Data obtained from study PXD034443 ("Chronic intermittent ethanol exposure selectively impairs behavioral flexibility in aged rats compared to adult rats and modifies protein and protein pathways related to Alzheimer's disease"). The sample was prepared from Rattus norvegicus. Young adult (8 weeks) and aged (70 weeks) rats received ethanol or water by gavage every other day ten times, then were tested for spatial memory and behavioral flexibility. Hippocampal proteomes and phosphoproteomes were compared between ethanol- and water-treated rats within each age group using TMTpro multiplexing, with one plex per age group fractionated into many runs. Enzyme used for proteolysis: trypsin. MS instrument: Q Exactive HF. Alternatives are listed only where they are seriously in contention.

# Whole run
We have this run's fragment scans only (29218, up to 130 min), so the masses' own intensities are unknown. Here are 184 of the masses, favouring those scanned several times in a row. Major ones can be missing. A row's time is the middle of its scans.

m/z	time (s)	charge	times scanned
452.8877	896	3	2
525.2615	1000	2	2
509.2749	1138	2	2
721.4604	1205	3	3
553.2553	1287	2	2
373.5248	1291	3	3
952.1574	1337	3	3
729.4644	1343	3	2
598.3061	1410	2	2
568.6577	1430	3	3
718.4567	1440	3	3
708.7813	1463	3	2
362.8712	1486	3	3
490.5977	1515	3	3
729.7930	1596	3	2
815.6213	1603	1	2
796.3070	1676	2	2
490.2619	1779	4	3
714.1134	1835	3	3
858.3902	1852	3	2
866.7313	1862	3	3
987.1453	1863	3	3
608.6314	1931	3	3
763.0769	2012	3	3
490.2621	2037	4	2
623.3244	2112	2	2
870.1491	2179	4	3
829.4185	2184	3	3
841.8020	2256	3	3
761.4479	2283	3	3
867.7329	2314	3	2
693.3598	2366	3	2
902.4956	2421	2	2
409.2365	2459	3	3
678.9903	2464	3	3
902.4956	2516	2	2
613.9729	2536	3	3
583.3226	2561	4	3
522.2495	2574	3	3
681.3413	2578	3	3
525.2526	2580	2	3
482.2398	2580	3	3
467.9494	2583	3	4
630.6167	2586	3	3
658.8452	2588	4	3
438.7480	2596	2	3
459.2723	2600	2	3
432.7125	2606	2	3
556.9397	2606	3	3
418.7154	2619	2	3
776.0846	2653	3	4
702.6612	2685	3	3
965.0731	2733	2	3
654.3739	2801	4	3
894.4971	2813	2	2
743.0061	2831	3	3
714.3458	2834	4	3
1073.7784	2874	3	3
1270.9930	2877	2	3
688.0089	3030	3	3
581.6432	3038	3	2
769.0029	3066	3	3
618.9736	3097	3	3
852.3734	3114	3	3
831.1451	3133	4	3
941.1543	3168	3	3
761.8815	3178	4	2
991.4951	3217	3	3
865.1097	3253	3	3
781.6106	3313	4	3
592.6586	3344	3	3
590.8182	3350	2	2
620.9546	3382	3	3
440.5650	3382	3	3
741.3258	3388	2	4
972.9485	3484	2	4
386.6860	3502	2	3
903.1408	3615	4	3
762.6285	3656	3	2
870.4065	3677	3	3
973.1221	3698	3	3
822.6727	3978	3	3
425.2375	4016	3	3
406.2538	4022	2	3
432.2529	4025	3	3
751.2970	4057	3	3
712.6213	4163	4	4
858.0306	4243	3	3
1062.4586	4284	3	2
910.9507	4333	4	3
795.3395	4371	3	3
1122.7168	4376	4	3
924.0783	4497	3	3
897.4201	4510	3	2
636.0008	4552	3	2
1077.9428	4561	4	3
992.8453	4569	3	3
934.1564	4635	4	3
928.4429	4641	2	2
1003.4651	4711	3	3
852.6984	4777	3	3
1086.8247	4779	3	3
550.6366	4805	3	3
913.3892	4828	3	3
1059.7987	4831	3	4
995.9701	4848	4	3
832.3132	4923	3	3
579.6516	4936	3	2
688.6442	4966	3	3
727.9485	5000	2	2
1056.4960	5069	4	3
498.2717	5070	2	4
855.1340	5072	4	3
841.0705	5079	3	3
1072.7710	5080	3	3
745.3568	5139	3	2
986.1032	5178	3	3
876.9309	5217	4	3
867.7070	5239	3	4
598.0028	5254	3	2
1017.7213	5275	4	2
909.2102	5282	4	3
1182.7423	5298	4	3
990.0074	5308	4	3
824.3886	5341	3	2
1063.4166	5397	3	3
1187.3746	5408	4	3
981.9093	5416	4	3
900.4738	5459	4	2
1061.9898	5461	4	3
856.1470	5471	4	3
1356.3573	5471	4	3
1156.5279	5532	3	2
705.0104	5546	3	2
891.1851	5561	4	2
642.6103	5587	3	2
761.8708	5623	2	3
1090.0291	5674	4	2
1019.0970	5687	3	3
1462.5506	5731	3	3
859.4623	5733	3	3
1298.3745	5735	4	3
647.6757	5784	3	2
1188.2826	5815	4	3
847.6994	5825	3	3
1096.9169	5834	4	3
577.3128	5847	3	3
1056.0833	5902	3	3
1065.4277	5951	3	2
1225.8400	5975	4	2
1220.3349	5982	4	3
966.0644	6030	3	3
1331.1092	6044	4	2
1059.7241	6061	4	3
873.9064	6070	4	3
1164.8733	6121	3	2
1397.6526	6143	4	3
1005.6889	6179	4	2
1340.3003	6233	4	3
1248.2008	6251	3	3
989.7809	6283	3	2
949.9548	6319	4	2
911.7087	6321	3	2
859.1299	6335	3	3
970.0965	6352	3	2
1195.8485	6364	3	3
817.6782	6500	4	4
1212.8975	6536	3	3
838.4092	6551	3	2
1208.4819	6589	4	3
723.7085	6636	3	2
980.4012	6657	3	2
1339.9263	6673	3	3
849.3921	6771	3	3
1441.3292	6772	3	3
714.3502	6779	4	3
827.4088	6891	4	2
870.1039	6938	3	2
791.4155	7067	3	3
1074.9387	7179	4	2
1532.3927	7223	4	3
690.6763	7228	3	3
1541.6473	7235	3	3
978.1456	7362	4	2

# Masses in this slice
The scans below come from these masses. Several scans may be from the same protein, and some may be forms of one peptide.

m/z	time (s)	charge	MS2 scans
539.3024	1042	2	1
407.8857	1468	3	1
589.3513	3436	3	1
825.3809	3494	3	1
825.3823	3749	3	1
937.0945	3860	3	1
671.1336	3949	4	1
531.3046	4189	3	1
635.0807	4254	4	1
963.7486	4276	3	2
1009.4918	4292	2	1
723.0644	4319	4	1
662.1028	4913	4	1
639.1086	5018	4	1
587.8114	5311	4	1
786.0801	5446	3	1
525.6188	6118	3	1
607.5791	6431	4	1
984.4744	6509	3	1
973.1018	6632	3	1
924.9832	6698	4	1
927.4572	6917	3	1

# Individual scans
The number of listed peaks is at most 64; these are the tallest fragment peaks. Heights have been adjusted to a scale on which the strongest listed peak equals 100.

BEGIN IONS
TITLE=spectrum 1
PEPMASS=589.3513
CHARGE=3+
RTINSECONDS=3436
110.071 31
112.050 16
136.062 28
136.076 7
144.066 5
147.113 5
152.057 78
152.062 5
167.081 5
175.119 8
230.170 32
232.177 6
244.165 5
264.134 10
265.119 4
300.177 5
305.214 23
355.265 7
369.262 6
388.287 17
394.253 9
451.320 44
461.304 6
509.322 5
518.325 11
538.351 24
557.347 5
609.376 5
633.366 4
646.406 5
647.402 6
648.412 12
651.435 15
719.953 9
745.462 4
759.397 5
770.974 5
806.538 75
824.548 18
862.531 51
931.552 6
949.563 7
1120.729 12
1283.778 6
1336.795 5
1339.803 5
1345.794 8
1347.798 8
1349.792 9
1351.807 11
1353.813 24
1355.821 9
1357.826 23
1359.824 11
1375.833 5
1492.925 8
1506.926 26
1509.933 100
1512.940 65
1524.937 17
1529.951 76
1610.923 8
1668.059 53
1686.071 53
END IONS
Peptide call: [TMTpro]-K[TMTpro]S[Phospho]PNLSK[TMTpro], 0.95
From: Copine-8 (Cpne8, B5DEX3)
Peak identities: 451.320 y1+, 538.351 y2+, 651.435 y3+, 862.531 y5+, 369.262 b1++, 931.552 y6-H3PO4+, 806.538 b2-H3PO4+, 509.322 b4-H3PO4++, 609.376 b6-H3PO4++, 305.214 whole tag

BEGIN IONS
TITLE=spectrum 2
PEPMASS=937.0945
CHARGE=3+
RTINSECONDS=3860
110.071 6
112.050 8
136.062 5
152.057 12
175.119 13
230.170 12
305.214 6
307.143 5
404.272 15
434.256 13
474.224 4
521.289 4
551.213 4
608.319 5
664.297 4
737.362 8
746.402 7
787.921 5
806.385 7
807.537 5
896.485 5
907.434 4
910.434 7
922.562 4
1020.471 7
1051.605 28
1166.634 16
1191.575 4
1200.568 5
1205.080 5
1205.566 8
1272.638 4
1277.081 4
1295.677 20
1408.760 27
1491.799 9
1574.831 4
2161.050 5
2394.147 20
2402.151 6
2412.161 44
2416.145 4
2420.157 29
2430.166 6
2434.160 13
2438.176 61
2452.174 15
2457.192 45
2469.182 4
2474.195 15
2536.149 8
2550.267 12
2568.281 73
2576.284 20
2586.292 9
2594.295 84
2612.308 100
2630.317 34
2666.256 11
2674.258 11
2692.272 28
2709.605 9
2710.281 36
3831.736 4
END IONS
Peptide call: [TMTpro]-ESSES[Phospho]TNTT[Phospho]IEDEDTK[TMTpro]VR, 0.80 or [TMTpro]-ESSEST[Phospho]NTT[Phospho]IEDEDTK[TMTpro]VR, 0.10
Positional isomers that this scan does not fully resolve.
From: Calcium/calmodulin-dependent protein kinase type II subunit alpha (Camk2a, P11275)
Peak identities, taking the likeliest candidate: 175.119 y1+, 807.537 y4+, 404.272 y4++, 922.562 y5+, 1051.605 y6+, 1166.634 y7+, 1295.677 y8+, 1408.760 y9+, 434.256 b1+, 521.289 b2+, 608.319 b3+, 737.362 b4+, 1491.799 y10-H3PO4+, 746.402 y10-H3PO4++, 806.385 b5-H3PO4+, 907.434 b6-H3PO4+, 305.214 whole tag

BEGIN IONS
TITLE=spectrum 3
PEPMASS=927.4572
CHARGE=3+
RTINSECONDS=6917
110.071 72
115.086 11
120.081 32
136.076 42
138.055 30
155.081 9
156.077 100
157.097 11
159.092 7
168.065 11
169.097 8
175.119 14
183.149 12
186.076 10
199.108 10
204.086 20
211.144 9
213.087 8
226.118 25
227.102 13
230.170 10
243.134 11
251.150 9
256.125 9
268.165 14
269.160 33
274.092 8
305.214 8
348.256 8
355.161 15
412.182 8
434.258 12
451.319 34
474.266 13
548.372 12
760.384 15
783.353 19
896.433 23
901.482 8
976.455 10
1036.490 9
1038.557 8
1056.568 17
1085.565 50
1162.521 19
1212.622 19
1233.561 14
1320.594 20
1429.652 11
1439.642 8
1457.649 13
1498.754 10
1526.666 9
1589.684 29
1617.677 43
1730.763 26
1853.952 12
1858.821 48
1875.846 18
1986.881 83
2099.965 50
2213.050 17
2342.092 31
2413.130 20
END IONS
Peptide call: [TMTpro]-EYYSEADASHC[Carbamidomethyl]IQQILEAVLH, 0.99
From: Calcium/calmodulin-dependent protein kinase type II subunit alpha (Camk2a, P11275) (or a close relative)
Peak identities: 156.077 y1+, 269.160 y2+, 434.258 b1+, 760.384 b3+, 976.455 b5+, 1162.521 b7+, 1233.561 b8+, 1320.594 b9+, 1457.649 b10+, 1617.677 b11+, 1730.763 b12+, 1858.821 b13+, 1986.881 b14+, 2099.965 b15+, 2213.050 b16+, 2342.092 b17+, 2413.130 b18+, 251.150 y2-H2O+, 1439.642 b10-H2O+, 1429.652 a10+, 1589.684 a11+, 243.134 internal LE, 110.071 imm(H), 136.076 imm(Y), 305.214 whole tag

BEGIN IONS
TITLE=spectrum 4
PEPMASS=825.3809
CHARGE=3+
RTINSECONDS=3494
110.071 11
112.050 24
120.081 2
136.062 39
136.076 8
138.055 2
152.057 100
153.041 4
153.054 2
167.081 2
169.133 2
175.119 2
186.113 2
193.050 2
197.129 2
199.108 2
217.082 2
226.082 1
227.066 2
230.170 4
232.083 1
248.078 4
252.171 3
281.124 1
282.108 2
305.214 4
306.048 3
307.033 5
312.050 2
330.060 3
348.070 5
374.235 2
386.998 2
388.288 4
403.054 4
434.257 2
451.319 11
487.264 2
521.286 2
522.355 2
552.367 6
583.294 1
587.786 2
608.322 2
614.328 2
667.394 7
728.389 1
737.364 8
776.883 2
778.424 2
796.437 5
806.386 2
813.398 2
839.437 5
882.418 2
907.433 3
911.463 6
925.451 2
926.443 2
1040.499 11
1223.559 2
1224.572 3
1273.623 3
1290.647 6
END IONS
Peptide call: [TMTpro]-ESSESTNT[Phospho]TIEDEDTK[TMTpro], 0.45 or [TMTpro]-ESSESTNTT[Phospho]IEDEDTK[TMTpro], 0.30 or [TMTpro]-ESSES[Phospho]TNTTIEDEDTK[TMTpro], 0.15 or [TMTpro]-ESSEST[Phospho]NTTIEDEDTK[TMTpro], 0.05
Positional isomers that this scan does not fully resolve.
From: Calcium/calmodulin-dependent protein kinase type II subunit alpha (Camk2a, P11275)
Peak identities, taking the likeliest candidate: 451.319 y1+, 552.367 y2+, 667.394 y3+, 796.437 y4+, 911.463 y5+, 1040.499 y6+, 434.257 b1+, 521.286 b2+, 608.322 b3+, 737.364 b4+, 925.451 b6+, 778.424 y4-H2O+, 776.883 y11-H3PO4++, 806.386 b5-H2O+, 907.433 b6-H2O+, 305.214 whole tag

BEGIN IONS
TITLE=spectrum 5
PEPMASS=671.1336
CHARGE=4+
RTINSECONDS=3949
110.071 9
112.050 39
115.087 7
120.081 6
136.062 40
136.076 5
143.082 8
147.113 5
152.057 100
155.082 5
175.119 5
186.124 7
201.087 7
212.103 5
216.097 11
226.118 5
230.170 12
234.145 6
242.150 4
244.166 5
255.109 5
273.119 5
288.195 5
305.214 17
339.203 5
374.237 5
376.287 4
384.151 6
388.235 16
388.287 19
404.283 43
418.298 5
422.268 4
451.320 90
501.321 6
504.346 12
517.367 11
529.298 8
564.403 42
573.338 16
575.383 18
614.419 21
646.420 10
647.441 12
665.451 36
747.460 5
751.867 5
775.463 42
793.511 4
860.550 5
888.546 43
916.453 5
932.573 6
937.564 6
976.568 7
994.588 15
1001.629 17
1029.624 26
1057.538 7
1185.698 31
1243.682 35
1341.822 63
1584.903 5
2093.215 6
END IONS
Peptide call: K[TMTpro]AAAELLQSQGSQAGGSQTLK[TMTpro], 0.95
From: a variant or close relative of Septin-11 (Septin11, B3GNI6)
Peak identities: 451.320 y1+, 564.403 y2+, 665.451 y3+, 793.511 y4+, 937.564 y6+, 994.588 y7+, 504.346 b2+, 575.383 b3+, 288.195 b3++, 646.420 b4+, 775.463 b5+, 388.235 b5++, 888.546 b6+, 1001.629 b7+, 501.321 b7++, 647.441 y3-H2O+, 976.568 y7-H2O+, 244.166 b2-NH3++, 860.550 a6+, 255.109 internal SQG-H2O, 273.119 internal SQG, 305.214 whole tag

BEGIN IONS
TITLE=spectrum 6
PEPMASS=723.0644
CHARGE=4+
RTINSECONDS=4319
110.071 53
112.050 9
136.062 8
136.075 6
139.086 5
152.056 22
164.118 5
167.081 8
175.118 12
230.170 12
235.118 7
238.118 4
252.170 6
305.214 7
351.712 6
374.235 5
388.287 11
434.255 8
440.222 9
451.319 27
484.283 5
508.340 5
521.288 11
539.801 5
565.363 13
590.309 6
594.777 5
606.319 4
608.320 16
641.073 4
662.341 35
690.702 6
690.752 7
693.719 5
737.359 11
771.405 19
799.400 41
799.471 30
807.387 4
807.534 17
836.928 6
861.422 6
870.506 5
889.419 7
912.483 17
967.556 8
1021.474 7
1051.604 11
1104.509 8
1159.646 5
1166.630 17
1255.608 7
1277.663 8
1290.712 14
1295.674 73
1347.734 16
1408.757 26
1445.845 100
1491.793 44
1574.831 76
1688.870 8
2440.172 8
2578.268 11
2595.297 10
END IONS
Peptide call: [TMTpro]-ESSES[Phospho]TNT[Phospho]T[Phospho]IEDEDTK[TMTpro]VR, 0.50 or [TMTpro]-ESSES[Phospho]T[Phospho]NTT[Phospho]IEDEDTK[TMTpro]VR, 0.20 or [TMTpro]-ESSEST[Phospho]NT[Phospho]T[Phospho]IEDEDTK[TMTpro]VR, 0.20 or [TMTpro]-ESSES[Phospho]T[Phospho]NT[Phospho]TIEDEDTK[TMTpro]VR, 0.05
Positional isomers that this scan does not fully resolve.
From: Calcium/calmodulin-dependent protein kinase type II subunit alpha (Camk2a, P11275)
Peak identities, taking the likeliest candidate: 175.118 y1+, 807.534 y4+, 1051.604 y6+, 1166.630 y7+, 1295.674 y8+, 1408.757 y9+, 434.255 b1+, 521.288 b2+, 608.320 b3+, 737.359 b4+, 1277.663 y8-H2O+, 1491.793 y10-H3PO4+, 590.309 b3-H2O+, 1021.474 b7-H3PO4+, 305.214 whole tag

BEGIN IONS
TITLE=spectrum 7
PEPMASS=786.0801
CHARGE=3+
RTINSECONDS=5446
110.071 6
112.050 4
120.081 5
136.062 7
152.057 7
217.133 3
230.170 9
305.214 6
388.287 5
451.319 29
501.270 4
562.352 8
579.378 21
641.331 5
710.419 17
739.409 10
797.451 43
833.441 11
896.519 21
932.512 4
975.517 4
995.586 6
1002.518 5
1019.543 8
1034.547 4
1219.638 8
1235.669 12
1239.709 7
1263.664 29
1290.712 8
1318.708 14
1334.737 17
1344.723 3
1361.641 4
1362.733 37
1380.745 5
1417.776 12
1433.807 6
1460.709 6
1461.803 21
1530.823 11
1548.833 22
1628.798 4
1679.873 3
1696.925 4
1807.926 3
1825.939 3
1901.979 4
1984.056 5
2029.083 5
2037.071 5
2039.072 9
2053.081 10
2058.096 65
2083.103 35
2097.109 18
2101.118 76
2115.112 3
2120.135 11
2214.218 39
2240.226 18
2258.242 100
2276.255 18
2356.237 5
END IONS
Peptide call: [TMTpro]-STSRDVS[Phospho]PFVVSMQK[TMTpro], 0.60 or [TMTpro]-STS[Phospho]RDVSPFVVSMQK[TMTpro], 0.15 or [TMTpro]-S[Phospho]TSRDVSPFVVSMQK[TMTpro], 0.10 or [TMTpro]-ST[Phospho]SRDVSPFVVSMQK[TMTpro], 0.10
Positional isomers that this scan does not fully resolve.
From: SANT and BTB domain regulator of class switch recombination (Sanbr, A1A5R8)
Peak identities, taking the likeliest candidate: 451.319 y1+, 579.378 y2+, 710.419 y3+, 797.451 y4+, 896.519 y5+, 995.586 y6+, 1239.709 y8+, 1361.641 b9+, 1460.709 b10+, 562.352 y2-NH3+, 833.441 b5-H2O+, 932.512 b6-H2O+, 1019.543 b7-H3PO4+, 1263.664 b9-H3PO4+, 1362.733 b10-H3PO4+, 1461.803 b11-H3PO4+, 1548.833 b12-H3PO4+, 1628.798 b12-H2O+, 1679.873 b13-H3PO4+, 1807.926 b14-H3PO4+, 120.081 imm(F), 305.214 whole tag

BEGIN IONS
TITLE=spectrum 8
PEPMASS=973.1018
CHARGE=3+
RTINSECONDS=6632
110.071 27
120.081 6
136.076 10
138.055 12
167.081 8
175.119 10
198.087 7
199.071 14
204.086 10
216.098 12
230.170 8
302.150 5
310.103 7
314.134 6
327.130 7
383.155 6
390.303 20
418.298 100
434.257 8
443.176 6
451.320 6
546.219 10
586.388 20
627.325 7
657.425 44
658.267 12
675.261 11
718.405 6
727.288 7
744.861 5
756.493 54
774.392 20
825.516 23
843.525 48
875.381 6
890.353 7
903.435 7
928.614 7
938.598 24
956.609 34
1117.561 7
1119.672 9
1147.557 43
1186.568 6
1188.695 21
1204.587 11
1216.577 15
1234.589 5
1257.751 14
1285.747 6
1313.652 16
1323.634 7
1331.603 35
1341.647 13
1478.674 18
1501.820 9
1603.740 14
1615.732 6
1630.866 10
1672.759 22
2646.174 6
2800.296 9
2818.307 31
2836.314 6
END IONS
Peptide call: [TMTpro]-EGLNGGGGGGGSHFDS[Phospho]PFEFGFTFR, 0.99
From: DnaJ homolog subfamily B member 6 (Dnajb6, Q6AYU3)
Peak identities: 175.119 y1+, 627.325 y5+, 774.392 y6+, 903.435 y7+, 1147.557 y9+, 434.257 b1+, 718.405 b4+, 1117.561 b11+, 1204.587 b12+, 1341.647 b13+, 744.861 b14++, 1603.740 b15+, 1216.577 y10-H3PO4+, 1331.603 y11-H3PO4+, 1478.674 y12-H3PO4+, 1615.732 y13-H3PO4+, 1186.568 b12-H2O+, 1323.634 b13-H2O+, 1672.759 b16-H3PO4+, 1313.652 a13+, 110.071 imm(H), 120.081 imm(F)

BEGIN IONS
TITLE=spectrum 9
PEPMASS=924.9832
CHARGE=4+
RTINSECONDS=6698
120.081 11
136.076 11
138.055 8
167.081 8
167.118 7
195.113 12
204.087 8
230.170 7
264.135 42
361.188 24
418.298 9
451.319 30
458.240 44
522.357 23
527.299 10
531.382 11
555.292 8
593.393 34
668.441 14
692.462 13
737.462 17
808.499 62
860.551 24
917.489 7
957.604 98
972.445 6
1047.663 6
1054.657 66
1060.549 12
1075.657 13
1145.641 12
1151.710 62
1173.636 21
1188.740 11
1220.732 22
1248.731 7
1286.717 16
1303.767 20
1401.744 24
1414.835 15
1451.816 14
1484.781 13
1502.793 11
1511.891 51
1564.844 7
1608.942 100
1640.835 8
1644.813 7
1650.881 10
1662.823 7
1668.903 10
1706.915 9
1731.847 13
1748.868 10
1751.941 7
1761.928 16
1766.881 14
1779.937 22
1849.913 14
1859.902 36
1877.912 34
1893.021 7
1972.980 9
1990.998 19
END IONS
Peptide call: [TMTpro]-LIHS[Phospho]APGLLDTC[Carbamidomethyl]SQIPPPPS[Phospho]PPPPAVAAK[TMTpro], 0.99
From: Cytosolic acyl coenzyme A thioester hydrolase (Acot7, A0A8I6ACH7)
Peak identities: 451.319 y1+, 522.357 y2+, 593.393 y3+, 692.462 y4+, 860.551 y6+, 957.604 y7+, 1054.657 y8+, 1151.710 y9+, 1706.915 y14+, 418.298 b1+, 531.382 b2+, 668.441 b3+, 1060.549 b7+, 1173.636 b8+, 1286.717 b9+, 1401.744 b10+, 1502.793 b11+, 1662.823 b12+, 1877.912 b14+, 1990.998 b15+, 1220.732 y10-H3PO4+, 1414.835 y12-H3PO4+, 1511.891 y13-H3PO4+, 1608.942 y14-H3PO4+, 737.462 b4-H3PO4+, 808.499 b5-H3PO4+, 1075.657 b8-H3PO4+, 1188.740 b9-H3PO4+, 1303.767 b10-H3PO4+, 1484.781 b11-H2O+, 1564.844 b12-H3PO4+, 1644.813 b12-H2O+, 1731.847 b13-H2O+, 1779.937 b14-H3PO4+, 1859.902 b14-H2O+, 1893.021 b15-H3PO4+, 1972.980 b15-H2O+, 1145.641 a8+, 1849.913 a14+, 167.118 internal PP-CO, 195.113 internal PP

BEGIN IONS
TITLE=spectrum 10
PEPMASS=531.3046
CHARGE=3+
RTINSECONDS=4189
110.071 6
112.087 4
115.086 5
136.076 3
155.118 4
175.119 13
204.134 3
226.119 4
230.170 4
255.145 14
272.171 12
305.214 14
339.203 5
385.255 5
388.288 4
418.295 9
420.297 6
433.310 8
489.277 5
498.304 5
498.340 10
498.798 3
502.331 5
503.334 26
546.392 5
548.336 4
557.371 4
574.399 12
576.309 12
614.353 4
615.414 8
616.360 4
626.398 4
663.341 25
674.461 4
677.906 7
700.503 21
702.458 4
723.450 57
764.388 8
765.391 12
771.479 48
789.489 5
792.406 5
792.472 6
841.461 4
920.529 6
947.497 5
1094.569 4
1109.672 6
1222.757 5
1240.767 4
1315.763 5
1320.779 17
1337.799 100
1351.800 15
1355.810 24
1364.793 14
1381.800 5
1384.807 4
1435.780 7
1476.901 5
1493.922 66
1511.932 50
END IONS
Peptide call: [TMTpro]-LRQS[Phospho]PQLLPR, 0.99
From: Metaxin (Mtx3, A0ABK0LPS2)
Peak identities: 175.119 y1+, 272.171 y2+, 385.255 y3+, 498.340 y4+, 626.398 y5+, 723.450 y6+, 418.295 b1+, 574.399 b2+, 702.458 b3+, 1094.569 b6+, 255.145 y2-NH3+, 792.472 y7-H3PO4+, 920.529 y8-H3PO4+, 557.371 b2-NH3+, 771.479 b4-H3PO4+, 498.798 b6-H3PO4++, 1109.672 b7-H3PO4+, 1222.757 b8-H3PO4+, 674.461 a3+, 339.203 internal PQL, 112.087 imm(R-NH3), 305.214 whole tag

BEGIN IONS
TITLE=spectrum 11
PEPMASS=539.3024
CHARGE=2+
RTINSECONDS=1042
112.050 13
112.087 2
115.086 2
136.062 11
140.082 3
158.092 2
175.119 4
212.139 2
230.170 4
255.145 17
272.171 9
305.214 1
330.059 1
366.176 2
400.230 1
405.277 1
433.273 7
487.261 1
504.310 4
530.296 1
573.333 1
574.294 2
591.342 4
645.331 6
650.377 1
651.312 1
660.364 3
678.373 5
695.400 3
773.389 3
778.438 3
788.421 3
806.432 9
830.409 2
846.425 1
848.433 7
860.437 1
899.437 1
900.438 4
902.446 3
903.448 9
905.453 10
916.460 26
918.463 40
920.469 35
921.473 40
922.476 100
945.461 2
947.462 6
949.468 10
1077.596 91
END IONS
Peptide call: [TMTpro]-QASSQPR, 0.99
From: Endophilin-A1 (Sh3gl2, O35179)
Peak identities: 175.119 y1+, 272.171 y2+, 400.230 y3+, 487.261 y4+, 574.294 y5+, 645.331 y6+, 433.273 b1+, 504.310 b2+, 591.342 b3+, 678.373 b4+, 806.432 b5+, 158.092 y1-NH3+, 255.145 y2-NH3+, 573.333 b3-H2O+, 660.364 b4-H2O+, 788.421 b5-H2O+, 405.277 a1+, 650.377 a4+, 778.438 a5+, 530.296 p-H2O++, 1077.596 p+, 112.087 imm(R-NH3), 305.214 whole tag

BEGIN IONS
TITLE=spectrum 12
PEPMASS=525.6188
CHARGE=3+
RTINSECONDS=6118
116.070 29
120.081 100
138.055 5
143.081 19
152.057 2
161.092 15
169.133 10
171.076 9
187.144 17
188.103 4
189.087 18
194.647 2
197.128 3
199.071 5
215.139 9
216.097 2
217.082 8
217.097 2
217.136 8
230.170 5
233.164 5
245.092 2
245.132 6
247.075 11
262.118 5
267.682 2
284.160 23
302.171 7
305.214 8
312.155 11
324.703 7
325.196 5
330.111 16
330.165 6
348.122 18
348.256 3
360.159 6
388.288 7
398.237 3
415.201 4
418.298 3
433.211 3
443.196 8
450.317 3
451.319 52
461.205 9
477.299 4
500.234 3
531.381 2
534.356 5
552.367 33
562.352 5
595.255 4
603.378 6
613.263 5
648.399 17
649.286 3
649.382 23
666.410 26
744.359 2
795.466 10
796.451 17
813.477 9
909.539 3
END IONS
Peptide call: STLMDTLFNTK[TMTpro], 0.99
From: Septin-11 (Septin11, B3GNI6)
Peak identities: 451.319 y1+, 552.367 y2+, 666.410 y3+, 813.477 y4+, 189.087 b2+, 302.171 b3+, 433.211 b4+, 649.286 b6+, 534.356 y2-H2O+, 267.682 y2-H2O++, 648.399 y3-H2O+, 649.382 y3-NH3+, 324.703 y3-H2O++, 325.196 y3-NH3++, 795.466 y4-H2O+, 796.451 y4-NH3+, 398.237 y4-H2O++, 909.539 y5-NH3+, 171.076 b2-H2O+, 284.160 b3-H2O+, 415.201 b4-H2O+, 744.359 b7-H2O+, 161.092 a2+, 187.144 internal TL-CO, 188.103 internal NT-CO, 197.128 internal TL-H2O, 199.071 internal DT-H2O, 215.139 internal TL, 216.097 internal NT, 217.082 internal DT, 217.136 internal LM-CO, 245.132 internal LM, 247.075 internal MD, 262.118 internal FN, 312.155 internal DTL-H2O, 330.111 internal MDT-H2O, 330.165 internal DTL, 348.122 internal MDT, 360.159 internal LMD, 461.205 internal TLMD, 120.081 imm(F), 305.214 whole tag

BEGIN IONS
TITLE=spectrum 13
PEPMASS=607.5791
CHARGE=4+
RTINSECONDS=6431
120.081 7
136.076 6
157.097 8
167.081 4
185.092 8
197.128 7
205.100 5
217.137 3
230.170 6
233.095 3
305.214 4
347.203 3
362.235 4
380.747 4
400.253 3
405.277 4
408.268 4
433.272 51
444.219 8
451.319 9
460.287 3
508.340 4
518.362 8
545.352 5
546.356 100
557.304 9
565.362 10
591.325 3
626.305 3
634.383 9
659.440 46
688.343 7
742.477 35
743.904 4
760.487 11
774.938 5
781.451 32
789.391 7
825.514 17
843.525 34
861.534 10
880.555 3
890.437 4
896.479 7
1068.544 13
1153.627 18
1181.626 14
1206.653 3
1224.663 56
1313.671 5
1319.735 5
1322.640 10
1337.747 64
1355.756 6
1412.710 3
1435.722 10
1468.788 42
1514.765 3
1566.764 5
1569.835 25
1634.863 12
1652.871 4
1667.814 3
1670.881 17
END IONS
Peptide call: [TMTpro]-GAILTTMLATRN[Deamidated]FS[Phospho]GGK[TMTpro], 0.90
From: Calcium/calmodulin-dependent protein kinase type II subunit alpha (Camk2a, P11275)
Peak identities: 451.319 y1+, 508.340 y2+, 565.362 y3+, 626.305 y8++, 1322.640 y9+, 1435.722 y10+, 1566.764 y11+, 1667.814 y12+, 362.235 b1+, 433.272 b2+, 546.356 b3+, 659.440 b4+, 760.487 b5+, 861.534 b6+, 774.938 b12++, 634.383 y4-H3PO4+, 781.451 y5-H3PO4+, 896.479 y6-H3PO4+, 1153.627 y8-H3PO4+, 1224.663 y9-H3PO4+, 1337.747 y10-H3PO4+, 1468.788 y11-H3PO4+, 1569.835 y12-H3PO4+, 1670.881 y13-H3PO4+, 742.477 b5-H2O+, 843.525 b6-H2O+, 405.277 a2+, 518.362 a3+, 205.100 internal TM-CO, 233.095 internal TM, 444.219 internal ATRN[Deamidated], 120.081 imm(F), 305.214 whole tag

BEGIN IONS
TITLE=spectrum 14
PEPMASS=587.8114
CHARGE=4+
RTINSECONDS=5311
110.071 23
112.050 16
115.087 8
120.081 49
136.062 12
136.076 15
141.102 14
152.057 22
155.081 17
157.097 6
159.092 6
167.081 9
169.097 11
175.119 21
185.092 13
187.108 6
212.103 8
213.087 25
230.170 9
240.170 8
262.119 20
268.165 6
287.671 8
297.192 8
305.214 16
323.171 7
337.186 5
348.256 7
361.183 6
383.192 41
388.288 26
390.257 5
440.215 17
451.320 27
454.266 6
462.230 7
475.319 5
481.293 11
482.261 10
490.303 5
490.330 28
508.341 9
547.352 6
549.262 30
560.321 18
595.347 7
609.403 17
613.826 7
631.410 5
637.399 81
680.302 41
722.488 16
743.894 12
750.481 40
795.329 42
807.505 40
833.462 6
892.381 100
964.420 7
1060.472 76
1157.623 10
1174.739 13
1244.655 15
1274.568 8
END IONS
Peptide call: K[TMTpro]GFIGPGIDVPAPDMSTGER, 0.99
From: Glutamate dehydrogenase 1, mitochondrial (Glud1, P10860)
Peak identities: 175.119 y1+, 361.183 y3+, 462.230 y4+, 549.262 y5+, 680.302 y6+, 795.329 y7+, 892.381 y8+, 1060.472 y10+, 1274.568 y12+, 490.330 b2+, 637.399 b3+, 750.481 b4+, 807.505 b5+, 481.293 b7++, 595.347 b9++, 609.403 a3+, 722.488 a4+, 141.102 internal PA-CO, 155.081 internal GP, 169.097 internal PA, 185.092 internal PD-CO, 212.103 internal GPG, 213.087 internal PD, 268.165 internal IGP, 383.192 internal PGID, 482.261 internal PGIDV, 120.081 imm(F), 305.214 whole tag

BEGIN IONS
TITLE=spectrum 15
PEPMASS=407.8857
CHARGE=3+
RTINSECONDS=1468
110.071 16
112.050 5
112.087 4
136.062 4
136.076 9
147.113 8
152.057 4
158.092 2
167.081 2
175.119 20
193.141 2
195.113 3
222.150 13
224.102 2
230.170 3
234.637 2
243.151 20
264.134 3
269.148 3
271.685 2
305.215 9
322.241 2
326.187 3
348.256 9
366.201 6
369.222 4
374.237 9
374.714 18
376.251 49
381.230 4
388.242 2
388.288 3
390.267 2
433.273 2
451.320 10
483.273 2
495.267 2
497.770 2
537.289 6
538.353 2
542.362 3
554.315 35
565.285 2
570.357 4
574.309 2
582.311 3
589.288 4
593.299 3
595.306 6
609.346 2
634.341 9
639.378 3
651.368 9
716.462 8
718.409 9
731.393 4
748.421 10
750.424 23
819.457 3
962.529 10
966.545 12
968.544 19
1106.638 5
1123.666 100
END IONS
Peptide call: [TMTpro]-APPS[Phospho]PGRR, 0.99
From: Protein C-mannosyl-transferase DPY19L1 (Dpy19l1, D4AD75)
Peak identities: 175.119 y1+, 388.242 y3+, 243.151 y4++, 376.251 b1+, 570.357 b3+, 158.092 y1-NH3+, 234.637 y4-NH3++, 554.315 y5-H3PO4+, 651.368 y6-H3PO4+, 326.187 y6-H3PO4++, 748.421 y7-H3PO4+, 374.714 y7-H3PO4++, 639.378 b4-H3PO4+, 348.256 a1+, 542.362 a3+, 112.087 imm(R-NH3), 305.215 whole tag

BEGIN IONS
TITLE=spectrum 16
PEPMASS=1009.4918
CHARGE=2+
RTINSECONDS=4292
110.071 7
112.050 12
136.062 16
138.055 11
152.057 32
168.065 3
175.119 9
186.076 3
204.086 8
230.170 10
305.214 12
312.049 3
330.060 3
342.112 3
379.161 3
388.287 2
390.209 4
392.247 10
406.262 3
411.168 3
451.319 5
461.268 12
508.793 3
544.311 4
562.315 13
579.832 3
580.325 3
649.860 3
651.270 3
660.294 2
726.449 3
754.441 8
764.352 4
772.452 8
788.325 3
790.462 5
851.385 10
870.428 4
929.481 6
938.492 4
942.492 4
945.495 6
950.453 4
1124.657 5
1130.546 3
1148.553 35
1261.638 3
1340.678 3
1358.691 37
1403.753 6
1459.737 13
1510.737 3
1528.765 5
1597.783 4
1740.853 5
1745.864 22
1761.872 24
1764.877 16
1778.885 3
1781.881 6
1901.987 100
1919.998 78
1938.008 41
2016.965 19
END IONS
Peptide call: [TMTpro]-SS[Phospho]TPLPTVSSSAENTR, 0.90 or [TMTpro]-SST[Phospho]PLPTVSSSAENTR, 0.05
Positional isomers that this scan does not fully resolve.
From: Solute carrier family 25 member 3 (Tmpo, A0A8I6AFR4)
Peak identities, taking the likeliest candidate: 175.119 y1+, 390.209 y3+, 764.352 y7+, 851.385 y8+, 950.453 y9+, 1148.553 y11+, 1261.638 y12+, 1358.691 y13+, 1459.737 y14+, 392.247 b1+, 660.294 b3+, 870.428 b5+, 1130.546 y11-H2O+, 1340.678 y13-H2O+, 1528.765 y15-H3PO4+, 461.268 b2-H3PO4+, 562.315 b3-H3PO4+, 772.452 b5-H3PO4+, 305.214 whole tag

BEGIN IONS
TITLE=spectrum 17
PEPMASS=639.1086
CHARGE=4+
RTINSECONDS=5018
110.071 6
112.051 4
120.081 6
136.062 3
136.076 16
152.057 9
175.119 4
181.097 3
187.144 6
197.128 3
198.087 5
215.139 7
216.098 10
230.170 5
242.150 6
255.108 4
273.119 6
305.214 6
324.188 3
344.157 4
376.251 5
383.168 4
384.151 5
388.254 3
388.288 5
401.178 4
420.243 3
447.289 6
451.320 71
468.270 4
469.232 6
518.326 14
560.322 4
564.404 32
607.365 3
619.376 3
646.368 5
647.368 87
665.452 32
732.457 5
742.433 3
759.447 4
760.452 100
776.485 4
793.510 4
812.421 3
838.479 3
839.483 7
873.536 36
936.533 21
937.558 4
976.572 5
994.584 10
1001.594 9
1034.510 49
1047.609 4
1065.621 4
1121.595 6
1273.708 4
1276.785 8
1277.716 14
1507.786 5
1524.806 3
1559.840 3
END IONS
Against scan 5, the neutral mass is about 128.10 Da lighter. The peaks in common include that scan's y1+, y2+, y3+, y4+, y6+ and y7+. Moved by the same mass: scan 5's b2+ to 376.251 (b1+ here), b3+ to 447.289 (b2+ here), b4+ to 518.326 (b3+ here), b5+ to 647.368 (b4+ here), b6+ to 760.452 (b5+ here).
Peptide call: [TMTpro]-AAAELLQSQGSQAGGSQTLK[TMTpro], 0.99
From: a variant or close relative of Septin-11 (Septin11, B3GNI6)
Peak identities: 451.320 y1+, 564.404 y2+, 665.452 y3+, 793.510 y4+, 937.558 y6+, 994.584 y7+, 1065.621 y8+, 376.251 b1+, 447.289 b2+, 518.326 b3+, 647.368 b4+, 760.452 b5+, 873.536 b6+, 1001.594 b7+, 1273.708 b10+, 1559.840 b13+, 776.485 y4-NH3+, 388.254 y4-H2O++, 976.572 y7-H2O+, 1047.609 y8-H2O+, 619.376 a4+, 732.457 a5+, 187.144 internal TL-CO, 197.128 internal TL-H2O, 198.087 internal QS-H2O, 215.139 internal TL, 216.098 internal QS, 242.150 internal LQ, 255.108 internal SQG-H2O, 273.119 internal SQG, 344.157 internal QSQ, 401.178 internal QSQG, 305.214 whole tag

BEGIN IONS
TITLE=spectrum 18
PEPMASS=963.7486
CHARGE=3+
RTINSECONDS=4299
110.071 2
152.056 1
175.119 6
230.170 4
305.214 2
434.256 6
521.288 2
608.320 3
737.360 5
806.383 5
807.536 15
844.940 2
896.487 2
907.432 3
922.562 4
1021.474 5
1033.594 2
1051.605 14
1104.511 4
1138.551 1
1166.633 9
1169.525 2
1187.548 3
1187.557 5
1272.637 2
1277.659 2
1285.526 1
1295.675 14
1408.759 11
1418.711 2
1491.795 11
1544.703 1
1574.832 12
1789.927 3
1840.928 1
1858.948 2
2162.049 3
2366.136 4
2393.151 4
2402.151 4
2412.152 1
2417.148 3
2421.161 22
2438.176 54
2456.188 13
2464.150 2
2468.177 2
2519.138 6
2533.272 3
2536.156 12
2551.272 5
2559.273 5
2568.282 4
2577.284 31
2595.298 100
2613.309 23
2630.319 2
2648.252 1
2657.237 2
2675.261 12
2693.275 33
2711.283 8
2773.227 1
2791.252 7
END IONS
Peptide call: [TMTpro]-ESSES[Phospho]TNT[Phospho]T[Phospho]IEDEDTK[TMTpro]VR, 0.80 or [TMTpro]-ESSEST[Phospho]NT[Phospho]T[Phospho]IEDEDTK[TMTpro]VR, 0.15
Positional isomers that this scan does not fully resolve.
From: Calcium/calmodulin-dependent protein kinase type II subunit alpha (Camk2a, P11275)
Peak identities, taking the likeliest candidate: 175.119 y1+, 807.536 y4+, 922.562 y5+, 1051.605 y6+, 1166.633 y7+, 1295.675 y8+, 1408.759 y9+, 434.256 b1+, 521.288 b2+, 608.320 b3+, 737.360 b4+, 1033.594 y6-H2O+, 1277.659 y8-H2O+, 1491.795 y10-H3PO4+, 806.383 b5-H3PO4+, 907.432 b6-H3PO4+, 1021.474 b7-H3PO4+, 305.214 whole tag

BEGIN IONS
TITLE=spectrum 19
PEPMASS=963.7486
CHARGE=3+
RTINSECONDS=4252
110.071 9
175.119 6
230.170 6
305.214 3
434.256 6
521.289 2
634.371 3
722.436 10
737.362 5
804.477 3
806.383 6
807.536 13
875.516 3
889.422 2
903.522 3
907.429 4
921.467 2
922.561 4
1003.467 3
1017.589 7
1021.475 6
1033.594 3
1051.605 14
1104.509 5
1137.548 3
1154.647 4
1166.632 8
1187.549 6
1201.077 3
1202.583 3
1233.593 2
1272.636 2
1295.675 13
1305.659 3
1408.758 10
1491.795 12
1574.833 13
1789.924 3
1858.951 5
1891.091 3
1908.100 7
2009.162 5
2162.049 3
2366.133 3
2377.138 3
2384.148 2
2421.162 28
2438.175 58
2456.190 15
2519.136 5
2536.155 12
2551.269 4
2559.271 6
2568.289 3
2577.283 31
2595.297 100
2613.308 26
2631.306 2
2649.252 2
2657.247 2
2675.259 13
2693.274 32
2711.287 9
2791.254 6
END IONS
Peptide call: [TMTpro]-ESSES[Phospho]TNT[Phospho]T[Phospho]IEDEDTK[TMTpro]VR, 0.80 or [TMTpro]-ESSEST[Phospho]NT[Phospho]T[Phospho]IEDEDTK[TMTpro]VR, 0.15
Positional isomers that this scan does not fully resolve.
From: Calcium/calmodulin-dependent protein kinase type II subunit alpha (Camk2a, P11275)
Peak identities, taking the likeliest candidate: 175.119 y1+, 807.536 y4+, 922.561 y5+, 1051.605 y6+, 1166.632 y7+, 1295.675 y8+, 1408.758 y9+, 434.256 b1+, 521.289 b2+, 737.362 b4+, 1033.594 y6-H2O+, 1491.795 y10-H3PO4+, 806.383 b5-H3PO4+, 907.429 b6-H3PO4+, 1021.475 b7-H3PO4+, 305.214 whole tag

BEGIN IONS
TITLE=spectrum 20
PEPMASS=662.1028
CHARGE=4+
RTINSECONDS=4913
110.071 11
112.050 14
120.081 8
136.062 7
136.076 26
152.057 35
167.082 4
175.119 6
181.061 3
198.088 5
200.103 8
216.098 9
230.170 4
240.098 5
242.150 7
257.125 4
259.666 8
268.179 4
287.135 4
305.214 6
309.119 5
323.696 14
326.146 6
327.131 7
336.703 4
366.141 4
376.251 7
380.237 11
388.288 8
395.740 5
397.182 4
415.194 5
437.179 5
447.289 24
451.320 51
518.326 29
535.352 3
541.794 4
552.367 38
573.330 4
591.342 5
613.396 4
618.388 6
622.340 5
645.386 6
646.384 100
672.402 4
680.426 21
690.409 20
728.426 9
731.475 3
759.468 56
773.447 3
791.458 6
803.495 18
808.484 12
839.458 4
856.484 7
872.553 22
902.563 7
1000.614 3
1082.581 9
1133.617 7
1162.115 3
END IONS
Peptide call: [TMTpro]-AAAQLLQSQAQQS[Phospho]GAQQTK[TMTpro], 0.60 or [TMTpro]-AAAQLLQS[Phospho]QAQQSGAQQTK[TMTpro], 0.40
Positional isomers that this scan does not fully resolve.
From: Septin-11 (Septin11, B3GNI6)
Peak identities, taking the likeliest candidate: 451.320 y1+, 552.367 y2+, 680.426 y3+, 808.484 y4+, 376.251 b1+, 447.289 b2+, 518.326 b3+, 646.384 b4+, 759.468 b5+, 872.553 b6+, 1000.614 b7+, 791.458 y4-NH3+, 395.740 y4-H2O++, 1133.617 y8-H3PO4+, 618.388 a4+, 731.475 a5+, 198.088 internal QS-H2O, 200.103 internal AQ, 216.098 internal QS, 242.150 internal QL, 257.125 internal QQ, 287.135 internal SQA, 415.194 internal QSQA, 305.214 whole tag

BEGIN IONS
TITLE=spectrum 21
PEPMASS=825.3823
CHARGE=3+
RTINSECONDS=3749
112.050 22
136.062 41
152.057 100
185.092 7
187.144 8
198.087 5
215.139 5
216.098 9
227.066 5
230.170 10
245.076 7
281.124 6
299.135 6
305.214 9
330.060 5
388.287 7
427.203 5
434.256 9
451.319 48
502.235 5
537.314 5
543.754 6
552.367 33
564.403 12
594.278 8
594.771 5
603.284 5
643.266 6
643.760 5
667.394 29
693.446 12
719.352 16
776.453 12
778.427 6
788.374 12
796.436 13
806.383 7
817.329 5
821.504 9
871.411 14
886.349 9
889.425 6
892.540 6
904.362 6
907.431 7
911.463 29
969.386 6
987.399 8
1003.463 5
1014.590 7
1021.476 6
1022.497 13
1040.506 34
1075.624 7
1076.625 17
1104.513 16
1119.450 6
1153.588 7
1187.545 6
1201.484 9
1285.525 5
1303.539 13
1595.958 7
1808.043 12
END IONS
Peptide call: [TMTpro]-ES[Phospho]SESTNTTIEDEDTK[TMTpro], 0.55 or [TMTpro]-ESS[Phospho]ESTNTTIEDEDTK[TMTpro], 0.40
Positional isomers that this scan does not fully resolve.
From: Calcium/calmodulin-dependent protein kinase type II subunit alpha (Camk2a, P11275)
Peak identities, taking the likeliest candidate: 451.319 y1+, 552.367 y2+, 667.394 y3+, 796.436 y4+, 911.463 y5+, 1040.506 y6+, 1153.588 y7+, 434.256 b1+, 817.329 b4+, 904.362 b5+, 1119.450 b7+, 778.427 y4-H2O+, 1022.497 y6-H2O+, 719.352 b4-H3PO4+, 806.383 b5-H3PO4+, 886.349 b5-H2O+, 907.431 b6-H3PO4+, 987.399 b6-H2O+, 1021.476 b7-H3PO4+, 1303.539 b9-H2O+, 305.214 whole tag

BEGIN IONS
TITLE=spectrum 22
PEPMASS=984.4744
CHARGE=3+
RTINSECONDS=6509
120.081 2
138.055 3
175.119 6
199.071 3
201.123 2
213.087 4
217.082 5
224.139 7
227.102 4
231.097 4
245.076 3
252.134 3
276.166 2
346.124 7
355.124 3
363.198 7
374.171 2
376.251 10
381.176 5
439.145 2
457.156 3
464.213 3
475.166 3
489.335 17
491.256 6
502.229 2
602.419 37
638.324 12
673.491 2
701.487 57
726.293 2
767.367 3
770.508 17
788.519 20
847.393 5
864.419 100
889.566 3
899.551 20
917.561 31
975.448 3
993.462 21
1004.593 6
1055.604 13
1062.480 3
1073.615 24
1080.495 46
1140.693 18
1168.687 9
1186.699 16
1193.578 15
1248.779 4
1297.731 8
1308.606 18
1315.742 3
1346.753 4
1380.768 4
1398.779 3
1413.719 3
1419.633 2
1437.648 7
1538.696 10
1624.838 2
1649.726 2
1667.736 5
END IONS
Peptide call: [TMTpro]-AILVSESS[Phospho]IETEDLSEPEFQSTR, 0.95
From: SZT2 subunit of KICSTOR complex (Szt2, D3ZUQ8)
Peak identities: 175.119 y1+, 276.166 y2+, 363.198 y3+, 491.256 y4+, 638.324 y5+, 767.367 y6+, 864.419 y7+, 993.462 y8+, 1080.495 y9+, 1193.578 y10+, 1308.606 y11+, 1437.648 y12+, 1538.696 y13+, 1667.736 y14+, 376.251 b1+, 489.335 b2+, 602.419 b3+, 701.487 b4+, 788.519 b5+, 917.561 b6+, 1004.593 b7+, 1413.719 b10+, 847.393 y7-NH3+, 975.448 y8-H2O+, 1062.480 y9-H2O+, 1419.633 y12-H2O+, 1649.726 y14-H2O+, 770.508 b5-H2O+, 899.551 b6-H2O+, 1073.615 b8-H3PO4+, 1186.699 b9-H3PO4+, 1315.742 b10-H3PO4+, 673.491 a4+, 889.566 a6+, 199.071 internal SE-H2O, 201.123 internal LS, 213.087 internal ET-H2O, 217.082 internal SE, 227.102 internal EP, 231.097 internal ET, 245.076 internal ED, 346.124 internal TED, 374.171 internal PEF, 464.213 internal FQST, 475.166 internal ETED, 502.229 internal PEFQ, 120.081 imm(F)

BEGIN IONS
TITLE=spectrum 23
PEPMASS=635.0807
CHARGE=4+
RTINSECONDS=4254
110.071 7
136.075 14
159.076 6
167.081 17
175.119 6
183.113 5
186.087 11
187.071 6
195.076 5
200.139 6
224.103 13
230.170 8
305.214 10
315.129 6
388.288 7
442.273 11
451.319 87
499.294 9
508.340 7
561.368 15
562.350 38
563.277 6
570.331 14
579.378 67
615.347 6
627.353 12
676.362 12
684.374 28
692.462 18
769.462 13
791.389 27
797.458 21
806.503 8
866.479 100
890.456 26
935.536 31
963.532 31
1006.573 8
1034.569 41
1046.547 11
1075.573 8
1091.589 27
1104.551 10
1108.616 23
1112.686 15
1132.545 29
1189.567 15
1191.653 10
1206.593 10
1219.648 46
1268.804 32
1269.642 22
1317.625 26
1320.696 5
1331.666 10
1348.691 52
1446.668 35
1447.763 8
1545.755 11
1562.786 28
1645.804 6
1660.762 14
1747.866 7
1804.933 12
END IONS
Peptide call: [TMTpro]-HGAGGIS[Phospho]PAGQEVDANLQK[TMTpro], 0.99
From: Metaxin (Mtx3, A0ABK0LPS2)
Peak identities: 451.319 y1+, 579.378 y2+, 692.462 y3+, 806.503 y4+, 442.273 b1+, 499.294 b2+, 570.331 b3+, 627.353 b4+, 684.374 b5+, 797.458 b6+, 1132.545 b9+, 1189.567 b10+, 1317.625 b11+, 1446.668 b12+, 1660.762 b14+, 561.368 y2-H2O+, 562.350 y2-NH3+, 866.479 b7-H3PO4+, 963.532 b8-H3PO4+, 1034.569 b9-H3PO4+, 1091.589 b10-H3PO4+, 1219.648 b11-H3PO4+, 1348.691 b12-H3PO4+, 1447.763 b13-H3PO4+, 1562.786 b14-H3PO4+, 1747.866 b16-H3PO4+, 769.462 a6+, 1104.551 a9+, 159.076 internal DA-CO, 186.087 internal GQ, 187.071 internal DA, 315.129 internal GQE, 110.071 imm(H), 305.214 whole tag

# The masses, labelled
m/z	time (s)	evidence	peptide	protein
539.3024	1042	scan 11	[TMTpro]-QASSQPR	Sh3gl2
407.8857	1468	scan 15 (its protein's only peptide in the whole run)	[TMTpro]-APPS[Phospho]PGRR	Dpy19l1 (rests on one peptide)
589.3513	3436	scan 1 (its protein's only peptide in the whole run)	[TMTpro]-K[TMTpro]S[Phospho]PNLSK[TMTpro]	Cpne8 (rests on one peptide)
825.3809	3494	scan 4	[TMTpro]-ESSESTNT[Phospho]TIEDEDTK[TMTpro] (site uncertain)	Camk2a
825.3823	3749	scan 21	[TMTpro]-ES[Phospho]SESTNTTIEDEDTK[TMTpro] (site uncertain)	Camk2a
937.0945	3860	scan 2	[TMTpro]-ESSES[Phospho]TNTT[Phospho]IEDEDTK[TMTpro]VR (site uncertain)	Camk2a
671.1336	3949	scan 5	K[TMTpro]AAAELLQSQGSQAGGSQTLK[TMTpro]	a variant or close relative of Septin11
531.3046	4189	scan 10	[TMTpro]-LRQS[Phospho]PQLLPR	Mtx3
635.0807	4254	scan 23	[TMTpro]-HGAGGIS[Phospho]PAGQEVDANLQK[TMTpro]	Mtx3
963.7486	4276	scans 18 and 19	[TMTpro]-ESSES[Phospho]TNT[Phospho]T[Phospho]IEDEDTK[TMTpro]VR (site uncertain)	Camk2a
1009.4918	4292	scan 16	[TMTpro]-SS[Phospho]TPLPTVSSSAENTR (site uncertain)	Tmpo
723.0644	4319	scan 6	[TMTpro]-ESSES[Phospho]TNT[Phospho]T[Phospho]IEDEDTK[TMTpro]VR (site uncertain)	Camk2a
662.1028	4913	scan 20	[TMTpro]-AAAQLLQSQAQQS[Phospho]GAQQTK[TMTpro] (site uncertain)	Septin11
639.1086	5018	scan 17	[TMTpro]-AAAELLQSQGSQAGGSQTLK[TMTpro]	a variant or close relative of Septin11
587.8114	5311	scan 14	K[TMTpro]GFIGPGIDVPAPDMSTGER	Glud1
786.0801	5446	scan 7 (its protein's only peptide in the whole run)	[TMTpro]-STSRDVS[Phospho]PFVVSMQK[TMTpro] (site uncertain)	Sanbr (rests on one peptide)
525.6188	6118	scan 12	STLMDTLFNTK[TMTpro]	Septin11
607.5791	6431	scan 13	[TMTpro]-GAILTTMLATRN[Deamidated]FS[Phospho]GGK[TMTpro]	Camk2a
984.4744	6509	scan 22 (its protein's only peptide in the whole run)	[TMTpro]-AILVSESS[Phospho]IETEDLSEPEFQSTR	Szt2 (rests on one peptide)
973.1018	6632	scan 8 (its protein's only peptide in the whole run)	[TMTpro]-EGLNGGGGGGGSHFDS[Phospho]PFEFGFTFR	Dnajb6 (rests on one peptide)
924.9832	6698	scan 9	[TMTpro]-LIHS[Phospho]APGLLDTC[Carbamidomethyl]SQIPPPPS[Phospho]PPPPAVAAK[TMTpro]	Acot7
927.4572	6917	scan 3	[TMTpro]-EYYSEADASHC[Carbamidomethyl]IQQILEAVLH	Camk2a (or a close relative)

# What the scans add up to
- Scans 2, 3, 4, 6, 13, 18, 19 and 21: 4 peptides of Calcium/calmodulin-dependent protein kinase type II subunit alpha (Camk2a, P11275). These scans cover residues 105-125, 301-317 and 329-346 of its 478 residues. 1 of the peptides could also come from a close relative.
- Scans 5, 12, 17 and 20: 4 peptides of Septin-11 (Septin11, B3GNI6) or of its close relatives.
- Scans 10 and 23: 2 peptides of Metaxin (Mtx3, A0ABK0LPS2). These scans cover residues 243-261 and 280-289 of its 311 residues.